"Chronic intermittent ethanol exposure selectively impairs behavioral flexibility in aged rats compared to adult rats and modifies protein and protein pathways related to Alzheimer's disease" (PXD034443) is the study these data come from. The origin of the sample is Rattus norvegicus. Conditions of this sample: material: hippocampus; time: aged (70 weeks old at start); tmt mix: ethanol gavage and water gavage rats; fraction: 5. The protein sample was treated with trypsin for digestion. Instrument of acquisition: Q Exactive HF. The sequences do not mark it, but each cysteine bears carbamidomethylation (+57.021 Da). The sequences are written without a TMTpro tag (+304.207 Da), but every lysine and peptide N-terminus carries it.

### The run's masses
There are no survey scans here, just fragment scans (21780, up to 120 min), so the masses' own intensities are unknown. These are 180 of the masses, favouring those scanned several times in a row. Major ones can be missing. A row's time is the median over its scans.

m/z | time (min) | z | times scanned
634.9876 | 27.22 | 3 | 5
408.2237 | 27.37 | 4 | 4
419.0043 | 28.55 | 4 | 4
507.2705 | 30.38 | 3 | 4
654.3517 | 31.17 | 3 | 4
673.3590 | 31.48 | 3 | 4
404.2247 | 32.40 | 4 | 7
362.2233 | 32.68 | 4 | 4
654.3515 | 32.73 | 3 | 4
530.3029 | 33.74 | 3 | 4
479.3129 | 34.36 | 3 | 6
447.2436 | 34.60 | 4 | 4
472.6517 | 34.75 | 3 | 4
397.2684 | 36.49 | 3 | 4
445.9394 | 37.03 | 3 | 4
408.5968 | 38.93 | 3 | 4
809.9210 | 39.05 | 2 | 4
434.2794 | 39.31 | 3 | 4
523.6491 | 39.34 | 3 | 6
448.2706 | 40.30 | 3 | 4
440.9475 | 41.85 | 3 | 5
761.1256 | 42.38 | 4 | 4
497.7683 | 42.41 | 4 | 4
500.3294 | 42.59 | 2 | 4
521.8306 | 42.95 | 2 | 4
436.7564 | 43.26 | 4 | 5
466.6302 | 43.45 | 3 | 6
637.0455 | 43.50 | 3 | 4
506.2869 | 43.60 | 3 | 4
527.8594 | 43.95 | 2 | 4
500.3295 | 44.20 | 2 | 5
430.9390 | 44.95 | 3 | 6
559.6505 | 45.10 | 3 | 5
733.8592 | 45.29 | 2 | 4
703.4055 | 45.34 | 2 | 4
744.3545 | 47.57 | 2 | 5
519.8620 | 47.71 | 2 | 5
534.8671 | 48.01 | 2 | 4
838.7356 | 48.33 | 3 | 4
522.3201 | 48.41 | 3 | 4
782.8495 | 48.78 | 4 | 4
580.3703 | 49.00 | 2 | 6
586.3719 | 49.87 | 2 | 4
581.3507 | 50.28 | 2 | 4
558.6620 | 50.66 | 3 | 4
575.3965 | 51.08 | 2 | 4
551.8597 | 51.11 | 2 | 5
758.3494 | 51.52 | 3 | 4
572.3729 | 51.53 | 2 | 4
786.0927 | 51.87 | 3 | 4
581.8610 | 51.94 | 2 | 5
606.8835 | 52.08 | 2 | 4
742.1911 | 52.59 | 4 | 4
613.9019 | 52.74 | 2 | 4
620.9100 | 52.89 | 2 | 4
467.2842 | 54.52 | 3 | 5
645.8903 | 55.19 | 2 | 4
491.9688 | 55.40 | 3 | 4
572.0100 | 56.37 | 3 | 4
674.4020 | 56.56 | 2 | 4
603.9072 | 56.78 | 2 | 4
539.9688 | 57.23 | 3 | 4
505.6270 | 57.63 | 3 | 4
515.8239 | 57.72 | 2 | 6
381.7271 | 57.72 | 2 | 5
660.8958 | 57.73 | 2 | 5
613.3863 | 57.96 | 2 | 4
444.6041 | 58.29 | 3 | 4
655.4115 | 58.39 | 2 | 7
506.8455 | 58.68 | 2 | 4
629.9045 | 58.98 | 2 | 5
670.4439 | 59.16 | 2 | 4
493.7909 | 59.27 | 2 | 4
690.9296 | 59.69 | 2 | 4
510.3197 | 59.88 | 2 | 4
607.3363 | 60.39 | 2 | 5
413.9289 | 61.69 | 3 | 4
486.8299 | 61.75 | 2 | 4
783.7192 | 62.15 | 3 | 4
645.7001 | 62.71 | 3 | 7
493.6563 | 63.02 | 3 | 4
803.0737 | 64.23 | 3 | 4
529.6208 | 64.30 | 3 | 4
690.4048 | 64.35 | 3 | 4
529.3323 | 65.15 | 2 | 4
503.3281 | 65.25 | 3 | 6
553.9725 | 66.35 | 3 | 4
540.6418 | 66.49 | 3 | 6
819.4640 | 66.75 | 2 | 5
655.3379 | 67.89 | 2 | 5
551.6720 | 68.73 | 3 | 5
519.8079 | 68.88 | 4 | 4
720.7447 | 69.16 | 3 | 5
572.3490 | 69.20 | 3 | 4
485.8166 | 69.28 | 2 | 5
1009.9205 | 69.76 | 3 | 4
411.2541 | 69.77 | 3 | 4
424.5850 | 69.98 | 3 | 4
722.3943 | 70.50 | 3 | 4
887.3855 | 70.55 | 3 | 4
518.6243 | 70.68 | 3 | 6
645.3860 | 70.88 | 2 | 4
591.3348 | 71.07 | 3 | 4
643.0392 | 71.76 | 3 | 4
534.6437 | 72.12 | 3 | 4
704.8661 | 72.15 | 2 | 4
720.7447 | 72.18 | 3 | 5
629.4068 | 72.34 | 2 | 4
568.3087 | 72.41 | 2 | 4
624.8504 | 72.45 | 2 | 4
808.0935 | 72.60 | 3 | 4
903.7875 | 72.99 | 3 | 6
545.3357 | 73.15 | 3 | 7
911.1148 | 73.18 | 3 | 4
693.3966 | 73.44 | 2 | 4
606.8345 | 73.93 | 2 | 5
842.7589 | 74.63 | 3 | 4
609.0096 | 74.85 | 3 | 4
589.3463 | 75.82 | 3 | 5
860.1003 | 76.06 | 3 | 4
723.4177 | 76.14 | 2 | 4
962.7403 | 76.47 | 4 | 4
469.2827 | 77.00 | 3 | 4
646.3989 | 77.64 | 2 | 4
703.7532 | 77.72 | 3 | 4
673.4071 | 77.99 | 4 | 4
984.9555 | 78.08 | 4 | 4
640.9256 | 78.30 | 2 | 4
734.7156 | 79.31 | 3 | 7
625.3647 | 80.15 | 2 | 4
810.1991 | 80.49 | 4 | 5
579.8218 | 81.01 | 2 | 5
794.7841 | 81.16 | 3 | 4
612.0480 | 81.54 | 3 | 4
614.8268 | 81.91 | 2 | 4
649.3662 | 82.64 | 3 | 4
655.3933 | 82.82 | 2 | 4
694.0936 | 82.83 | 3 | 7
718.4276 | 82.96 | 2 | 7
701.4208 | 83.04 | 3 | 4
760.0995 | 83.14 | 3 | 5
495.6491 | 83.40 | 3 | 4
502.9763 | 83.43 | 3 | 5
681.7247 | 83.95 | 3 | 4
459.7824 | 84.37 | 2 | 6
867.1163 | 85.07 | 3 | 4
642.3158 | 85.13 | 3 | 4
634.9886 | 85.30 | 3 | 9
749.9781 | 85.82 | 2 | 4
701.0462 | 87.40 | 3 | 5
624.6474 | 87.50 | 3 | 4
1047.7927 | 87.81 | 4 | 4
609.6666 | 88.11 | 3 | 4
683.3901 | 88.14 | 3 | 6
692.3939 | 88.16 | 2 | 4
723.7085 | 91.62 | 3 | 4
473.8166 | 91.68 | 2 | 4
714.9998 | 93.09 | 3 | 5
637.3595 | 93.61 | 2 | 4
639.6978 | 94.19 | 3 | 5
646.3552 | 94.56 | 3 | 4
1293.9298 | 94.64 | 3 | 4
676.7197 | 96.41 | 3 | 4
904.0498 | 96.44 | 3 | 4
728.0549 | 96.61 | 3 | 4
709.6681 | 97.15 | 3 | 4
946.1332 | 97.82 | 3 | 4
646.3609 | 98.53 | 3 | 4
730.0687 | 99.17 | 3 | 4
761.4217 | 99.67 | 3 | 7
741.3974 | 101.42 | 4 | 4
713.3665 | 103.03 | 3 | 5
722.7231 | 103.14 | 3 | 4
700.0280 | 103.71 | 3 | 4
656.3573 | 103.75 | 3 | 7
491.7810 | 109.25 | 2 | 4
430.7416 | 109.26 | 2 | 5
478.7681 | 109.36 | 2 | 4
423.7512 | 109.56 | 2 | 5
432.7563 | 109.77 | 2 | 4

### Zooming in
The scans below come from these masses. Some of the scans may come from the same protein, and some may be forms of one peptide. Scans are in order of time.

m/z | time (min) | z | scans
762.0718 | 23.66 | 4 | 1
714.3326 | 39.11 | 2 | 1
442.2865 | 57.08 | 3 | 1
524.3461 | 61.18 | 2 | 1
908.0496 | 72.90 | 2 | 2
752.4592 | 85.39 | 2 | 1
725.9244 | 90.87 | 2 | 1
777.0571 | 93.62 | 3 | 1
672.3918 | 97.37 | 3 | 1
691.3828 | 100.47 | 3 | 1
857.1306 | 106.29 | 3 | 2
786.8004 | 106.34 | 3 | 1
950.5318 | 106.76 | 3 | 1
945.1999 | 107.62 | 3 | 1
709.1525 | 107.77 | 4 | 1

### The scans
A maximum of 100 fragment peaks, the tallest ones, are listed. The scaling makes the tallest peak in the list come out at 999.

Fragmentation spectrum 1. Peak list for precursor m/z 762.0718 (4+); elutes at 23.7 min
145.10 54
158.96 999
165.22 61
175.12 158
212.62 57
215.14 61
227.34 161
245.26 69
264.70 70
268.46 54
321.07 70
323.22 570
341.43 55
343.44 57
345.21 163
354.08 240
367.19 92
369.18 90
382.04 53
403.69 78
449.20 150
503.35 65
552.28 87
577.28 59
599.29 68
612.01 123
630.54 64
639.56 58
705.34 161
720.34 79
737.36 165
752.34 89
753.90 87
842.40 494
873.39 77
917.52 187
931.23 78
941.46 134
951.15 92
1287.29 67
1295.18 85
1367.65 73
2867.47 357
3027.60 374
Likeliest peptide: CSANCCEDNQASM(+15.99)QQVHQCIER (high)
Assignments: 175.12 (y1 +R), 577.28 (y4 +CIE), 705.34 (y5 +Q), 842.40 (y6 +H), 941.46 (y7 +V), 599.29 (y9++ +QQ), 552.28 (b2 +CS), 737.36 (b4 +AN), 1367.65 (y11-CH4SO)

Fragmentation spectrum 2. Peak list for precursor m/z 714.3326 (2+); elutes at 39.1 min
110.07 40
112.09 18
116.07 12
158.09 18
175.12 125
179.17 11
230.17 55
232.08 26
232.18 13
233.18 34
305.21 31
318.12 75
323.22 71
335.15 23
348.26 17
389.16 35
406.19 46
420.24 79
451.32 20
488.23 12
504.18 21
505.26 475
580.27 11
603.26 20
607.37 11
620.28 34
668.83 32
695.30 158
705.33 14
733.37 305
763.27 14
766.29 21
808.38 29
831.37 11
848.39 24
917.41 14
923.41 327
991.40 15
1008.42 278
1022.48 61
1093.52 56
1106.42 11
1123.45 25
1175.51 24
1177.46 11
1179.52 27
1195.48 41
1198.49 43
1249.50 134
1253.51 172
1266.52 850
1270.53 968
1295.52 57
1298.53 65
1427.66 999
Likeliest peptide: DCDLDVACR (very high)
Assignments: 175.12 (y1 +R), 335.15 (y2 +C), 406.19 (y3 +A), 505.26 (y4 +V), 620.28 (y5 +D), 733.37 (y6 +L), 848.39 (y7 +D), 1008.42 (y8 +C), 420.24 (b1 +D), 580.27 (b2 +C), 695.30 (b3 +D), 808.38 (b4 +L), 923.41 (b5 +D), 1022.48 (b6 +V), 1093.52 (b7 +A), 158.09 (y1-NH3), 318.12 (y2-NH3), 389.16 (y3-NH3), 488.23 (y4-NH3), 603.26 (y5-NH3), 831.37 (y7-NH3), 991.40 (y8-NH3), 705.33 (precursor-H2O++), 1427.66 (precursor), 504.18 (internal CDLD), 112.09 (imm R-NH3), 305.21 (tag ion)

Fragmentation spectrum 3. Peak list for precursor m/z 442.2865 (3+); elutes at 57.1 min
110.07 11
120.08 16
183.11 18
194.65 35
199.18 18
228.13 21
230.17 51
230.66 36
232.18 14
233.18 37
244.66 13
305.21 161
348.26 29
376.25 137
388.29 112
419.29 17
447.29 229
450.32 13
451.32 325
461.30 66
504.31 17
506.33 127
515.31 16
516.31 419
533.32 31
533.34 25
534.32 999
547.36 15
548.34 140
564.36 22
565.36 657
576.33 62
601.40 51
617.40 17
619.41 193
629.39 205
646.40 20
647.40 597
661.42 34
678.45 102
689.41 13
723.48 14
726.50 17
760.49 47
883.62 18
Likeliest peptide: AASLLNK (very high)
Assignments: 451.32 (y1 +K), 565.36 (y2 +N), 678.45 (y3 +L), 376.25 (b1 +A), 447.29 (b2 +A), 534.32 (b3 +S), 647.40 (b4 +L), 760.49 (b5 +L), 548.34 (y2-NH3), 661.42 (y3-NH3), 516.31 (b3-H2O), 629.39 (b4-H2O), 348.26 (a1), 419.29 (a2), 506.33 (a3), 619.41 (a4), 228.13 (internal LN), 305.21 (tag ion)

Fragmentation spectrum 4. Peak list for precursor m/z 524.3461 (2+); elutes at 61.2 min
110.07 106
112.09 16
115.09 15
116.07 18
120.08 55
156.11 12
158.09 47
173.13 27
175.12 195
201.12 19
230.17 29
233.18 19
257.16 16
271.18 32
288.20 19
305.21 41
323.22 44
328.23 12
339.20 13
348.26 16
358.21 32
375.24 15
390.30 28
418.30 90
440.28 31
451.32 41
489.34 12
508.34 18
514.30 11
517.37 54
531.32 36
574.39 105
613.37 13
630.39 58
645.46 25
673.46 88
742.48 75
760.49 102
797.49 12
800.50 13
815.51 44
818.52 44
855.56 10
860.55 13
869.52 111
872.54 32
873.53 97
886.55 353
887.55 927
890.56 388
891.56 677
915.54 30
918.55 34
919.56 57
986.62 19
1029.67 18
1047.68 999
Likeliest peptide: LVGVSLR (very high)
Assignments: 175.12 (y1 +R), 288.20 (y2 +L), 375.24 (y3 +S), 531.32 (y5 +GV), 630.39 (y6 +V), 418.30 (b1 +L), 517.37 (b2 +V), 574.39 (b3 +G), 673.46 (b4 +V), 760.49 (b5 +S), 158.09 (y1-NH3), 271.18 (y2-NH3), 358.21 (y3-NH3), 514.30 (y5-NH3), 257.16 (y5-H2O++), 613.37 (y6-NH3), 742.48 (b5-H2O), 855.56 (b6-H2O), 390.30 (a1), 645.46 (a4), 1047.68 (precursor), 112.09 (imm R-NH3), 305.21 (tag ion)

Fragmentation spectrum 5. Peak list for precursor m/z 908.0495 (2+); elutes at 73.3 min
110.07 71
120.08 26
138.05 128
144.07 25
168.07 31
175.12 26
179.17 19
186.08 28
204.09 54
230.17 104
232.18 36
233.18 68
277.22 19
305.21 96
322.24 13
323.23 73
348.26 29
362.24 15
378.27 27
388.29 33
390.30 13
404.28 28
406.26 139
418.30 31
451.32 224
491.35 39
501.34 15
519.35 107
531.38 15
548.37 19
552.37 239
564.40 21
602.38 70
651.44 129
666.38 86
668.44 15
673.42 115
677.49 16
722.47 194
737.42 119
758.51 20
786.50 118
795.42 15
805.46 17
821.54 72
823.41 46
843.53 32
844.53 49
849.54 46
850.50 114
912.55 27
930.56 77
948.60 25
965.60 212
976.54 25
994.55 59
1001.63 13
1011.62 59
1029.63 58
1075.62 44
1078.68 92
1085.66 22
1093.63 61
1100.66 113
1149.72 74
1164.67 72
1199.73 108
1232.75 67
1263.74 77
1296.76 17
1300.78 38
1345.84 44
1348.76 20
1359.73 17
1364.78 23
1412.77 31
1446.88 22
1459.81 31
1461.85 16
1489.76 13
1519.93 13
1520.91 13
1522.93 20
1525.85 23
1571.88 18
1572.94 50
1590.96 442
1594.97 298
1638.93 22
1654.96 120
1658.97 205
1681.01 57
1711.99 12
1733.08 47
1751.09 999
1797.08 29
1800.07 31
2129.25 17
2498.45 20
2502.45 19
Likeliest peptide: TLM(+15.99)ALGSVAVTK (very high)
Assignments: 451.32 (y1 +K), 552.37 (y2 +T), 651.44 (y3 +V), 722.47 (y4 +A), 821.54 (y5 +V), 965.60 (y7 +GS), 1078.68 (y8 +L), 1149.72 (y9 +A), 1296.76 (y10 +M(+15.99)), 406.26 (b1 +T), 519.35 (b2 +L), 666.38 (b3 +M(+15.99)), 737.42 (b4 +A), 850.50 (b5 +L), 994.55 (b7 +GS), 1093.63 (b8 +V), 1164.67 (b9 +A), 1263.74 (b10 +V), 1364.78 (b11 +T), 1232.75 (y10-CH4SO), 1345.84 (y11-CH4SO), 501.34 (b2-H2O), 602.38 (b3-CH4SO), 673.42 (b4-CH4SO), 786.50 (b5-CH4SO), 843.53 (b6-CH4SO), 930.56 (b7-CH4SO), 976.54 (b7-H2O), 1029.63 (b8-CH4SO), 1075.62 (b8-H2O), 1100.66 (b9-CH4SO), 1199.73 (b10-CH4SO), 1300.78 (b11-CH4SO), 378.27 (a1), 491.35 (a2), 305.21 (tag ion)

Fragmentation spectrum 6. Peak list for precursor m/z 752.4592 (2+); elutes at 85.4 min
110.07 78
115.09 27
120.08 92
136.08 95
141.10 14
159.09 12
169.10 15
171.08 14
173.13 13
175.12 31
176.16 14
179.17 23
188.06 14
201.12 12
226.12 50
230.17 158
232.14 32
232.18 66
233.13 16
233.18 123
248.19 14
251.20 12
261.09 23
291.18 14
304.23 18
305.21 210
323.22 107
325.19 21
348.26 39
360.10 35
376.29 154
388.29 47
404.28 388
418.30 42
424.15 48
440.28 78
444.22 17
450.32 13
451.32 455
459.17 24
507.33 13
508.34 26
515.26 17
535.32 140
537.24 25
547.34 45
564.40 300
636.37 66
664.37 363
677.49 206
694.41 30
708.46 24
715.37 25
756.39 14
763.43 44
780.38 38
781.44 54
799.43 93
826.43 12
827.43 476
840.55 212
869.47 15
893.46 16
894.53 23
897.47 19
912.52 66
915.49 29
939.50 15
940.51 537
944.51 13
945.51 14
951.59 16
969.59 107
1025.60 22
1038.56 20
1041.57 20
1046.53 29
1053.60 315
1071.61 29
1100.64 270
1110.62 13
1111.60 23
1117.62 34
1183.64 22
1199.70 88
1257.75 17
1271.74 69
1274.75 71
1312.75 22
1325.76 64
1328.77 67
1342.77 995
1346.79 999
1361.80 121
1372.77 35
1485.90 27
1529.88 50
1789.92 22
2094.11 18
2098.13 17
Likeliest peptide: VMEYLLK (very high)
Assignments: 451.32 (y1 +K), 564.40 (y2 +L), 677.49 (y3 +L), 840.55 (y4 +Y), 969.59 (y5 +E), 1100.64 (y6 +M), 404.28 (b1 +V), 535.32 (b2 +M), 664.37 (b3 +E), 827.43 (b4 +Y), 940.51 (b5 +L), 1053.60 (b6 +L), 951.59 (y5-H2O), 376.29 (a1), 507.33 (a2), 636.37 (a3), 799.43 (a4), 912.52 (a5), 1025.60 (a6), 261.09 (internal ME), 424.15 (internal MEY), 537.24 (internal MEYL), 136.08 (imm Y), 305.21 (tag ion)

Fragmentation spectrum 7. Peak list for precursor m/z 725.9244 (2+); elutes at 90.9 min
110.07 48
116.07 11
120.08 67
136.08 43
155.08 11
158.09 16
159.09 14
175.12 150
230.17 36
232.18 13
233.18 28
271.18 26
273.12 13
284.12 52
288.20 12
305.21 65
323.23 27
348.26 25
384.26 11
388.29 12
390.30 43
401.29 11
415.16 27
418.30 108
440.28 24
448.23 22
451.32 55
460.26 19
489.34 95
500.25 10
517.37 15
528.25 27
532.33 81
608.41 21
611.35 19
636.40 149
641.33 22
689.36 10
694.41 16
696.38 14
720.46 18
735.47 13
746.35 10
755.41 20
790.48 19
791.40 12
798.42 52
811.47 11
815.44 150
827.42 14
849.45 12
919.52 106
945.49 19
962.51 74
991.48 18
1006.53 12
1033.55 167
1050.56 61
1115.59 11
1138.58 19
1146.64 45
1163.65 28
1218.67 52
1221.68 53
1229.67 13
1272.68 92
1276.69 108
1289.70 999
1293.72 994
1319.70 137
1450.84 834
Likeliest peptide: LAFPGEMLLR (very high)
Assignments: 175.12 (y1 +R), 288.20 (y2 +L), 401.29 (y3 +L), 532.33 (y4 +M), 815.44 (y7 +PGE), 962.51 (y8 +F), 1033.55 (y9 +A), 418.30 (b1 +L), 489.34 (b2 +A), 636.40 (b3 +F), 790.48 (b5 +PG), 919.52 (b6 +E), 1050.56 (b7 +M), 1163.65 (b8 +L), 158.09 (y1-NH3), 271.18 (y2-NH3), 384.26 (y3-NH3), 798.42 (y7-NH3), 945.49 (y8-NH3), 390.30 (a1), 608.41 (a3), 1450.84 (precursor), 284.12 (internal PGE), 415.16 (internal PGEM), 528.25 (internal PGEML), 641.33 (internal PGEMLL), 120.08 (imm F), 305.21 (tag ion)

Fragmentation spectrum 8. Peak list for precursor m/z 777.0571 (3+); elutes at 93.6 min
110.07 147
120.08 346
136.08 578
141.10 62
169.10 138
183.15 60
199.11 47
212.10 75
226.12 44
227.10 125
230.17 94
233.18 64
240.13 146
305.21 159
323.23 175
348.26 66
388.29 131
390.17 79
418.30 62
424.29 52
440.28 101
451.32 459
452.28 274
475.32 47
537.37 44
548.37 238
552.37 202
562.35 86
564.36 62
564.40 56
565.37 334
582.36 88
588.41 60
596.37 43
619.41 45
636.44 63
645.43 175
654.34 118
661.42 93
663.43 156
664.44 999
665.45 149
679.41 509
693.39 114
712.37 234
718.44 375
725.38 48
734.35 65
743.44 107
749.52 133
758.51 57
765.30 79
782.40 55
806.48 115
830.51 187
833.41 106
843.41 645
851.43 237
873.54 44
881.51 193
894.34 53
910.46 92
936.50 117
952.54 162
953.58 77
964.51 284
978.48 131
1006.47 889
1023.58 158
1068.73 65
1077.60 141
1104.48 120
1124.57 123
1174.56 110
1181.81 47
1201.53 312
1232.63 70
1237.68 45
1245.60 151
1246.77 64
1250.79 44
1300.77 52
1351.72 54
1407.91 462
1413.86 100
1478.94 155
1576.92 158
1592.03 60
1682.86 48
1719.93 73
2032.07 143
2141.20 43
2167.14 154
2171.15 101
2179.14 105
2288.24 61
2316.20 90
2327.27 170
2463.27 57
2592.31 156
Likeliest peptide: FMEMYPAAFCPPMK isolated at M+1 (very high)
Assignments: 451.32 (y1 +K), 582.36 (y2 +M), 679.41 (y3 +P), 936.50 (y5 +CP), 452.28 (b1 +F), 712.37 (b3 +ME), 843.41 (b4 +M), 1006.47 (b5 +Y), 1174.56 (b7 +PA), 1245.60 (b8 +A), 424.29 (a1), 978.48 (a5), 240.13 (internal PAA), 120.08 (imm F), 136.08 (imm Y), 305.21 (tag ion)

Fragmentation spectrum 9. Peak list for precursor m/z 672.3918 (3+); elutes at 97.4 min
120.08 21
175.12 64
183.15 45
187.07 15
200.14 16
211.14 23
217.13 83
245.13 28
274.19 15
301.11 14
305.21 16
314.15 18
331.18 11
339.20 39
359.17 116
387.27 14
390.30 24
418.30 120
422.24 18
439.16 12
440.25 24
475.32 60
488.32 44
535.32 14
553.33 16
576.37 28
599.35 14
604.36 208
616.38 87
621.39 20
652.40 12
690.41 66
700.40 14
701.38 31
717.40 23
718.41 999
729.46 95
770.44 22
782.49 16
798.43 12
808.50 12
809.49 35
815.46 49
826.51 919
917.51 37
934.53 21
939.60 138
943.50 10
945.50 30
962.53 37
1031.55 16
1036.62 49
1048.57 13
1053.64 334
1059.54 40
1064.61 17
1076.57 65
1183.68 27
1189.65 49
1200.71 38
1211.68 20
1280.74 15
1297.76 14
Likeliest peptide: IGENPFNLPLQTLVR (very high)
Assignments: 175.12 (y1 +R), 274.19 (y2 +V), 387.27 (y3 +L), 488.32 (y4 +T), 616.38 (y5 +Q), 729.46 (y6 +L), 826.51 (y7 +P), 939.60 (y8 +L), 1053.64 (y9 +N), 1200.71 (y10 +F), 1297.76 (y11 +P), 418.30 (b1 +I), 475.32 (b2 +G), 604.36 (b3 +E), 718.41 (b4 +N), 815.46 (b5 +P), 962.53 (b6 +F), 1076.57 (b7 +N), 1189.65 (b8 +L), 599.35 (y5-NH3), 808.50 (y7-H2O), 809.49 (y7-NH3), 1036.62 (y9-NH3), 1183.68 (y10-NH3), 1280.74 (y11-NH3), 700.40 (b4-H2O), 701.38 (b4-NH3), 798.43 (b5-NH3), 945.50 (b6-NH3), 1059.54 (b7-NH3), 390.30 (a1), 576.37 (a3), 690.41 (a4), 934.53 (a6), 1048.57 (a7), 183.15 (internal LP-CO), 187.07 (internal GE), 211.14 (internal LP), 217.13 (internal PF-CO), 245.13 (internal PF), 301.11 (internal GEN), 339.20 (internal PLQ), 359.17 (internal NPF), 440.25 (internal PLQT), 553.33 (internal PLQTL), 652.40 (internal PLQTLV), 120.08 (imm F), 305.21 (tag ion)

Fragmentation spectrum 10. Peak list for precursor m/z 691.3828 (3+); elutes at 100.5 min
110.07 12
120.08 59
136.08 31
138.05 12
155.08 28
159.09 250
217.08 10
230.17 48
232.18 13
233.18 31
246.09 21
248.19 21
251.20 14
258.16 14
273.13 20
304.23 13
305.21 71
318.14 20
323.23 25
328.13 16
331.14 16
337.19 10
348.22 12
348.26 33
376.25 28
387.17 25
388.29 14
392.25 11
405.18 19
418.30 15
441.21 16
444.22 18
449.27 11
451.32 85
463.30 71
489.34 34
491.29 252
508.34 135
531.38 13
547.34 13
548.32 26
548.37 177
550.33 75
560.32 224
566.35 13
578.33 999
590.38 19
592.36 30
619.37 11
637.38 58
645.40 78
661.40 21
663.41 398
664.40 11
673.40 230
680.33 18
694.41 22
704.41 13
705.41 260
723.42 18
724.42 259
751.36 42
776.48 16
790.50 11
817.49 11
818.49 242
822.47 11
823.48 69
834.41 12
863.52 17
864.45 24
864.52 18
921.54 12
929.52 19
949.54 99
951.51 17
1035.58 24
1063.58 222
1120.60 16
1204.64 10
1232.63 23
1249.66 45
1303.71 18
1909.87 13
Likeliest peptide: ALTDLMNWVSEGK (very high)
Assignments: 451.32 (y1 +K), 508.34 (y2 +G), 637.38 (y3 +E), 724.42 (y4 +S), 823.48 (y5 +V), 376.25 (b1 +A), 489.34 (b2 +L), 590.38 (b3 +T), 705.41 (b4 +D), 818.49 (b5 +L), 949.54 (b6 +M), 1063.58 (b7 +N), 1249.66 (b8 +W), 619.37 (y3-H2O), 1232.63 (b8-NH3), 348.26 (a1), 790.50 (a5), 921.54 (a6), 1035.58 (a7), 159.09 (imm W), 305.21 (tag ion)

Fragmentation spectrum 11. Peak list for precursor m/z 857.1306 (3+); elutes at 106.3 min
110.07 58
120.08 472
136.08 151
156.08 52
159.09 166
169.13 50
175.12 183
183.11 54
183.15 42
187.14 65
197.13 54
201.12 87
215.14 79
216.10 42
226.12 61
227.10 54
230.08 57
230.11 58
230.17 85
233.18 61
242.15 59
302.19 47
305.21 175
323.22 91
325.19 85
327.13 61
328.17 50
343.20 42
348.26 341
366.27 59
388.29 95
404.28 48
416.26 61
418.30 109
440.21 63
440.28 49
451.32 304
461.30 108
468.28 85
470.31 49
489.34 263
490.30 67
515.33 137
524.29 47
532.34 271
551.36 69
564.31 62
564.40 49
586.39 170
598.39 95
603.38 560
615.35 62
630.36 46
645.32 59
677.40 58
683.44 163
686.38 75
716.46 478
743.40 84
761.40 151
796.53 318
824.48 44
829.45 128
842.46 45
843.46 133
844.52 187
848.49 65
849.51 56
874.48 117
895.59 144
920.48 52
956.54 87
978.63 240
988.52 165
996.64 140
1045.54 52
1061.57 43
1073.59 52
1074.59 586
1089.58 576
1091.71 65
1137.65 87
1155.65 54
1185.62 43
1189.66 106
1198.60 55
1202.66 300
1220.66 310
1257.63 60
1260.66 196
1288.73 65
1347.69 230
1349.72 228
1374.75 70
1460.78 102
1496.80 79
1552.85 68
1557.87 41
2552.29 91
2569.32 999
Likeliest peptide: GVAALQNN(+0.98)FFITNLMDVLQR (low); else GVAALQN(+0.98)NFFITNLMDVLQR (very low)
The doubt is over which residue is modified.
Assignments (top candidate): 175.12 (y1 +R), 416.26 (y3 +LQ), 515.33 (y4 +V), 630.36 (y5 +D), 761.40 (y6 +M), 874.48 (y7 +L), 988.52 (y8 +N), 1089.58 (y9 +T), 1202.66 (y10 +I), 1349.72 (y11 +F), 1496.80 (y12 +F), 461.30 (b2 +GV), 532.34 (b3 +A), 603.38 (b4 +A), 716.46 (b5 +L), 844.52 (b6 +Q), 1073.59 (b8 +NN(+0.98)), 1220.66 (b9 +F), 1185.62 (y10-NH3), 242.15 (internal VAA), 120.08 (imm F), 305.21 (tag ion)

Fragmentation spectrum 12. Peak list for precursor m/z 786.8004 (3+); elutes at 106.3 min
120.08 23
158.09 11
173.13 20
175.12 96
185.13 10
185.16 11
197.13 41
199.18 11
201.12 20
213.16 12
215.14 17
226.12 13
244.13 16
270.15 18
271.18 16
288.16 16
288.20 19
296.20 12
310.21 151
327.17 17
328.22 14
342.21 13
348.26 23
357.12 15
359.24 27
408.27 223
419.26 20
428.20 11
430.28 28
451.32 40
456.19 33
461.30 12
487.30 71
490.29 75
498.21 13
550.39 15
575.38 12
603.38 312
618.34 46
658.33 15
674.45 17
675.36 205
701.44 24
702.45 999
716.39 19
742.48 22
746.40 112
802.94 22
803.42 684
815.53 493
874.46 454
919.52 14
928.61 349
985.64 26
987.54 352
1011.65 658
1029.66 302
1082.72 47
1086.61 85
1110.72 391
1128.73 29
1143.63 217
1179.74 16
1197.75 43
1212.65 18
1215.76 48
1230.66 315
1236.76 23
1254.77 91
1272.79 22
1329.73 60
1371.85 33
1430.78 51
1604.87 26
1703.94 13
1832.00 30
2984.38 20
Likeliest peptide: NALVLLTVSGVLAGAGMGAALR (very high)
Assignments: 175.12 (y1 +R), 288.20 (y2 +L), 359.24 (y3 +A), 430.28 (y4 +A), 487.30 (y5 +G), 618.34 (y6 +M), 675.36 (y7 +G), 746.40 (y8 +A), 803.42 (y9 +G), 874.46 (y10 +A), 987.54 (y11 +L), 1086.61 (y12 +V), 1143.63 (y13 +G), 1230.66 (y14 +S), 1329.73 (y15 +V), 1430.78 (y16 +T), 419.26 (b1 +N), 490.29 (b2 +A), 603.38 (b3 +L), 702.45 (b4 +V), 815.53 (b5 +L), 928.61 (b6 +L), 1029.66 (b7 +T), 1128.73 (b8 +V), 1215.76 (b9 +S), 1272.79 (b10 +G), 1371.85 (b11 +V), 158.09 (y1-NH3), 271.18 (y2-NH3), 342.21 (y3-NH3), 658.33 (y7-NH3), 1212.65 (y14-H2O), 1011.65 (b7-H2O), 1110.72 (b8-H2O), 1197.75 (b9-H2O), 1254.77 (b10-H2O), 575.38 (a3), 674.45 (a4), 173.13 (internal TV-CO), 185.13 (internal AL), 185.16 (internal LV-CO), 197.13 (internal LT-H2O), 201.12 (internal TV), 213.16 (internal LV), 215.14 (internal LT), 226.12 (internal VSG-H2O), 244.13 (internal VSG), 270.15 (internal TVS-H2O), 288.16 (internal TVS), 310.21 (internal LLT-H2O), 328.22 (internal LLT)

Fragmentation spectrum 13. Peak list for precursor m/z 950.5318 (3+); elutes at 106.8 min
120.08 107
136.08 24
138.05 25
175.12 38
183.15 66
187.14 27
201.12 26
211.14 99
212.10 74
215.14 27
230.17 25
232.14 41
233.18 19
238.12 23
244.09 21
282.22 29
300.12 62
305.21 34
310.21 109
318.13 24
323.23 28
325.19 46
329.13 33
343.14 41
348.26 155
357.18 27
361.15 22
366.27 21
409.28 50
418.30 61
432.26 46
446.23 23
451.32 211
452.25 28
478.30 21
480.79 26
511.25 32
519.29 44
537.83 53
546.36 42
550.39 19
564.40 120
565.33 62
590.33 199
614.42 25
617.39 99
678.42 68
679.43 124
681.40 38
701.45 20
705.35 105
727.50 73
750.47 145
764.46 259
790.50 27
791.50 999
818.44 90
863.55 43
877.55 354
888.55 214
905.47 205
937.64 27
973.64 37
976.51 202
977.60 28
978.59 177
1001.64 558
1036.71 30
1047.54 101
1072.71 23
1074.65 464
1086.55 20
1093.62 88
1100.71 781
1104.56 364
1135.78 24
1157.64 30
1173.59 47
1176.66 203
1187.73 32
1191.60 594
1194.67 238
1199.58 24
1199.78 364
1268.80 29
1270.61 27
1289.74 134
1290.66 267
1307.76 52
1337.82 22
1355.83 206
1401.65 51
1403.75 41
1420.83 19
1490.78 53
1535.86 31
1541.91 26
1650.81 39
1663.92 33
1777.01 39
Likeliest peptide: M(+15.99)IILPLVVCSLVSGAASLDASSLGR (very high)
Assignments: 175.12 (y1 +R), 232.14 (y2 +G), 432.26 (y4 +SL), 519.29 (y5 +S), 590.33 (y6 +A), 705.35 (y7 +D), 818.44 (y8 +L), 905.47 (y9 +S), 976.51 (y10 +A), 1047.54 (y11 +A), 1104.56 (y12 +G), 1191.60 (y13 +S), 1290.66 (y14 +V), 1403.75 (y15 +L), 1490.78 (y16 +S), 1650.81 (y17 +C), 452.25 (b1 +M(+15.99)), 565.33 (b2 +I), 678.42 (b3 +I), 791.50 (b4 +L), 888.55 (b5 +P), 1001.64 (b6 +L), 1100.71 (b7 +V), 1199.78 (b8 +V), 1086.55 (y12-H2O), 1173.59 (y13-H2O), 614.42 (b3-CH4SO), 727.50 (b4-CH4SO), 937.64 (b6-CH4SO), 1036.71 (b7-CH4SO), 1135.78 (b8-CH4SO), 1541.91 (b11-H2O), 973.64 (a6), 1072.71 (a7), 183.15 (internal LP-CO), 201.12 (internal SL), 211.14 (internal LP), 310.21 (internal PLV), 343.14 (internal CSL-H2O), 361.15 (internal CSL), 409.28 (internal PLVV), 305.21 (tag ion)

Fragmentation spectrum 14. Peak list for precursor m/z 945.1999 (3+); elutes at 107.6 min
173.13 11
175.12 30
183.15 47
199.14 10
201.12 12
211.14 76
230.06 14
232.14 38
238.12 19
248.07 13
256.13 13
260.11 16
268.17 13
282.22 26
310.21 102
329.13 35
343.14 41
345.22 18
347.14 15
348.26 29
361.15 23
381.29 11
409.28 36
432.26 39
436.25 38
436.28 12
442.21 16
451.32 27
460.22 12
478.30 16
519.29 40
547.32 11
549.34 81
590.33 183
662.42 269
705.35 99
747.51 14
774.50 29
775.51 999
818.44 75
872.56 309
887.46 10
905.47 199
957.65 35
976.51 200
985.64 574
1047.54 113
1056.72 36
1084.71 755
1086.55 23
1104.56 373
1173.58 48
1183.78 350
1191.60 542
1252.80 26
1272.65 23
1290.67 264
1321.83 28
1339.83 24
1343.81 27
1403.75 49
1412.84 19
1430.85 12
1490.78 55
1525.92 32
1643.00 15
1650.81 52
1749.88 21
Against scan 13, this peptide measures about 16.00 Da lighter. Recurring here: scan 13's y10, y11, y12, y13, y14, y15, y16 and y17. Shifted by that mass: that scan's b1 to 436.25, b2 to 549.34, b3 to 662.42, b4 to 775.51, b5 to 872.56.
Likeliest peptide: MIILPLVVCSLVSGAASLDASSLGR (very high)
Assignments: 175.12 (y1 +R), 232.14 (y2 +G), 345.22 (y3 +L), 432.26 (y4 +S), 519.29 (y5 +S), 590.33 (y6 +A), 705.35 (y7 +D), 818.44 (y8 +L), 905.47 (y9 +S), 976.51 (y10 +A), 1047.54 (y11 +A), 1104.56 (y12 +G), 1191.60 (y13 +S), 1290.67 (y14 +V), 1403.75 (y15 +L), 1490.78 (y16 +S), 1650.81 (y17 +C), 1749.88 (y18 +V), 436.25 (b1 +M), 549.34 (b2 +I), 662.42 (b3 +I), 775.51 (b4 +L), 872.56 (b5 +P), 985.64 (b6 +L), 1084.71 (b7 +V), 1183.78 (b8 +V), 1343.81 (b9 +C), 1430.85 (b10 +S), 1643.00 (b12 +LV), 887.46 (y9-H2O), 1086.55 (y12-H2O), 1173.58 (y13-H2O), 1272.65 (y14-H2O), 1412.84 (b10-H2O), 1525.92 (b11-H2O), 747.51 (a4), 957.65 (a6), 1056.72 (a7), 173.13 (internal SL-CO), 183.15 (internal LP-CO), 199.14 (internal VV), 201.12 (internal SL), 211.14 (internal LP), 230.06 (internal CS-H2O), 248.07 (internal CS), 260.11 (internal VC), 310.21 (internal PLV), 329.13 (internal VCS-H2O), 343.14 (internal CSL-H2O), 347.14 (internal VCS), 361.15 (internal CSL), 409.28 (internal PLVV), 460.22 (internal VCSL)

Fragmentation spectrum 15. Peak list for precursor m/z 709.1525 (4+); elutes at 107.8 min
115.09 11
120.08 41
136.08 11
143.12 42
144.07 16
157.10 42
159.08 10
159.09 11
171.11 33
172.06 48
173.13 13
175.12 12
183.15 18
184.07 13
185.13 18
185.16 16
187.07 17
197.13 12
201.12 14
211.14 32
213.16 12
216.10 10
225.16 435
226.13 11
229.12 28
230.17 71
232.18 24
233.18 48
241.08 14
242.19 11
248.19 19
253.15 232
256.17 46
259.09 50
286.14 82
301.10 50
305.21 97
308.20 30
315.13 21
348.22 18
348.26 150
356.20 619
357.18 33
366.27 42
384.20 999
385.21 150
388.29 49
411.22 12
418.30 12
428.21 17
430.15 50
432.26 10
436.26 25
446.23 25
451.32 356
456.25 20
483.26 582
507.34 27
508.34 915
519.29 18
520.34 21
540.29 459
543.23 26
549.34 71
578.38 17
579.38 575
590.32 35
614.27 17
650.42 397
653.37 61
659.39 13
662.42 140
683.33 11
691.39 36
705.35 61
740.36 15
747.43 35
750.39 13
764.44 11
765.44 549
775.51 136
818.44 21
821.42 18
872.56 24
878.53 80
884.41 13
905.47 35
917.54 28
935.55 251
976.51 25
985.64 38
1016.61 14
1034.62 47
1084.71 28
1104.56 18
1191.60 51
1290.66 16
Same neutral mass as scan 14, at another charge and at about the same time. Shared peaks include scan 14's y6, y7, y8, y9, y10, y12, y13 and y14.
Likeliest peptide: MIILPLVVCSLVSGAASLDASSLGR (high)
Assignments: 175.12 (y1 +R), 432.26 (y4 +SLG), 519.29 (y5 +S), 590.32 (y6 +A), 705.35 (y7 +D), 818.44 (y8 +L), 905.47 (y9 +S), 976.51 (y10 +A), 1104.56 (y12 +GA), 1191.60 (y13 +S), 1290.66 (y14 +V), 436.26 (b1 +M), 549.34 (b2 +I), 662.42 (b3 +I), 775.51 (b4 +L), 872.56 (b5 +P), 985.64 (b6 +L), 1084.71 (b7 +V), 305.21 (tag ion)

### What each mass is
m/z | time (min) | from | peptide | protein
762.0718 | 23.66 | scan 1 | CSANCCEDNQASM(+15.99)QQVHQCIER | Fam136a
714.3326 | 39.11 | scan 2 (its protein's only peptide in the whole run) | DCDLDVACR | Aldh3a1 (or a close relative) (rests on one peptide)
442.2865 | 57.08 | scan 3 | AASLLNK | Phkb
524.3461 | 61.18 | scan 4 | LVGVSLR | Tyro3
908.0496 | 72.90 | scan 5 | TLM(+15.99)ALGSVAVTK | Tagln3
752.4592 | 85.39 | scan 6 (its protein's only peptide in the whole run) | VMEYLLK | Larp6 (rests on one peptide)
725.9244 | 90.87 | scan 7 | LAFPGEMLLR | Slc1a4
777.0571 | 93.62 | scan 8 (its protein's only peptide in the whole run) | FMEMYPAAFCPPMK isolated at M+1 | Srgap1 (rests on one peptide)
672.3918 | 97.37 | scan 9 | IGENPFNLPLQTLVR | Tyro3
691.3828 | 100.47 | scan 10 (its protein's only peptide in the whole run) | ALTDLMNWVSEGK | Ptgr1 (rests on one peptide)
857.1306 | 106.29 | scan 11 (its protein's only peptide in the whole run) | GVAALQNN(+0.98)FFITNLMDVLQR (site uncertain) | Trim2 (rests on one peptide)
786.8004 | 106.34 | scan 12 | NALVLLTVSGVLAGAGMGAALR | Slc1a4
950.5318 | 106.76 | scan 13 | M(+15.99)IILPLVVCSLVSGAASLDASSLGR | Slc1a4
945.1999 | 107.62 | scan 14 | MIILPLVVCSLVSGAASLDASSLGR | Slc1a4
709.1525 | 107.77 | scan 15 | MIILPLVVCSLVSGAASLDASSLGR | Slc1a4

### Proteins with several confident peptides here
- Scans 4 and 9: 2 peptides of Tyrosine-protein kinase receptor TYRO3 (Tyro3, P55146). These scans cover residues 573-579 and 610-624 of its 880 residues.
- Scans 7, 12, 13, 14 and 15: 3 peptides of Amino acid transporter (Slc1a4, A6JQ21). These scans cover residues 39-60, 72-81 and 85-109 of its 529 residues.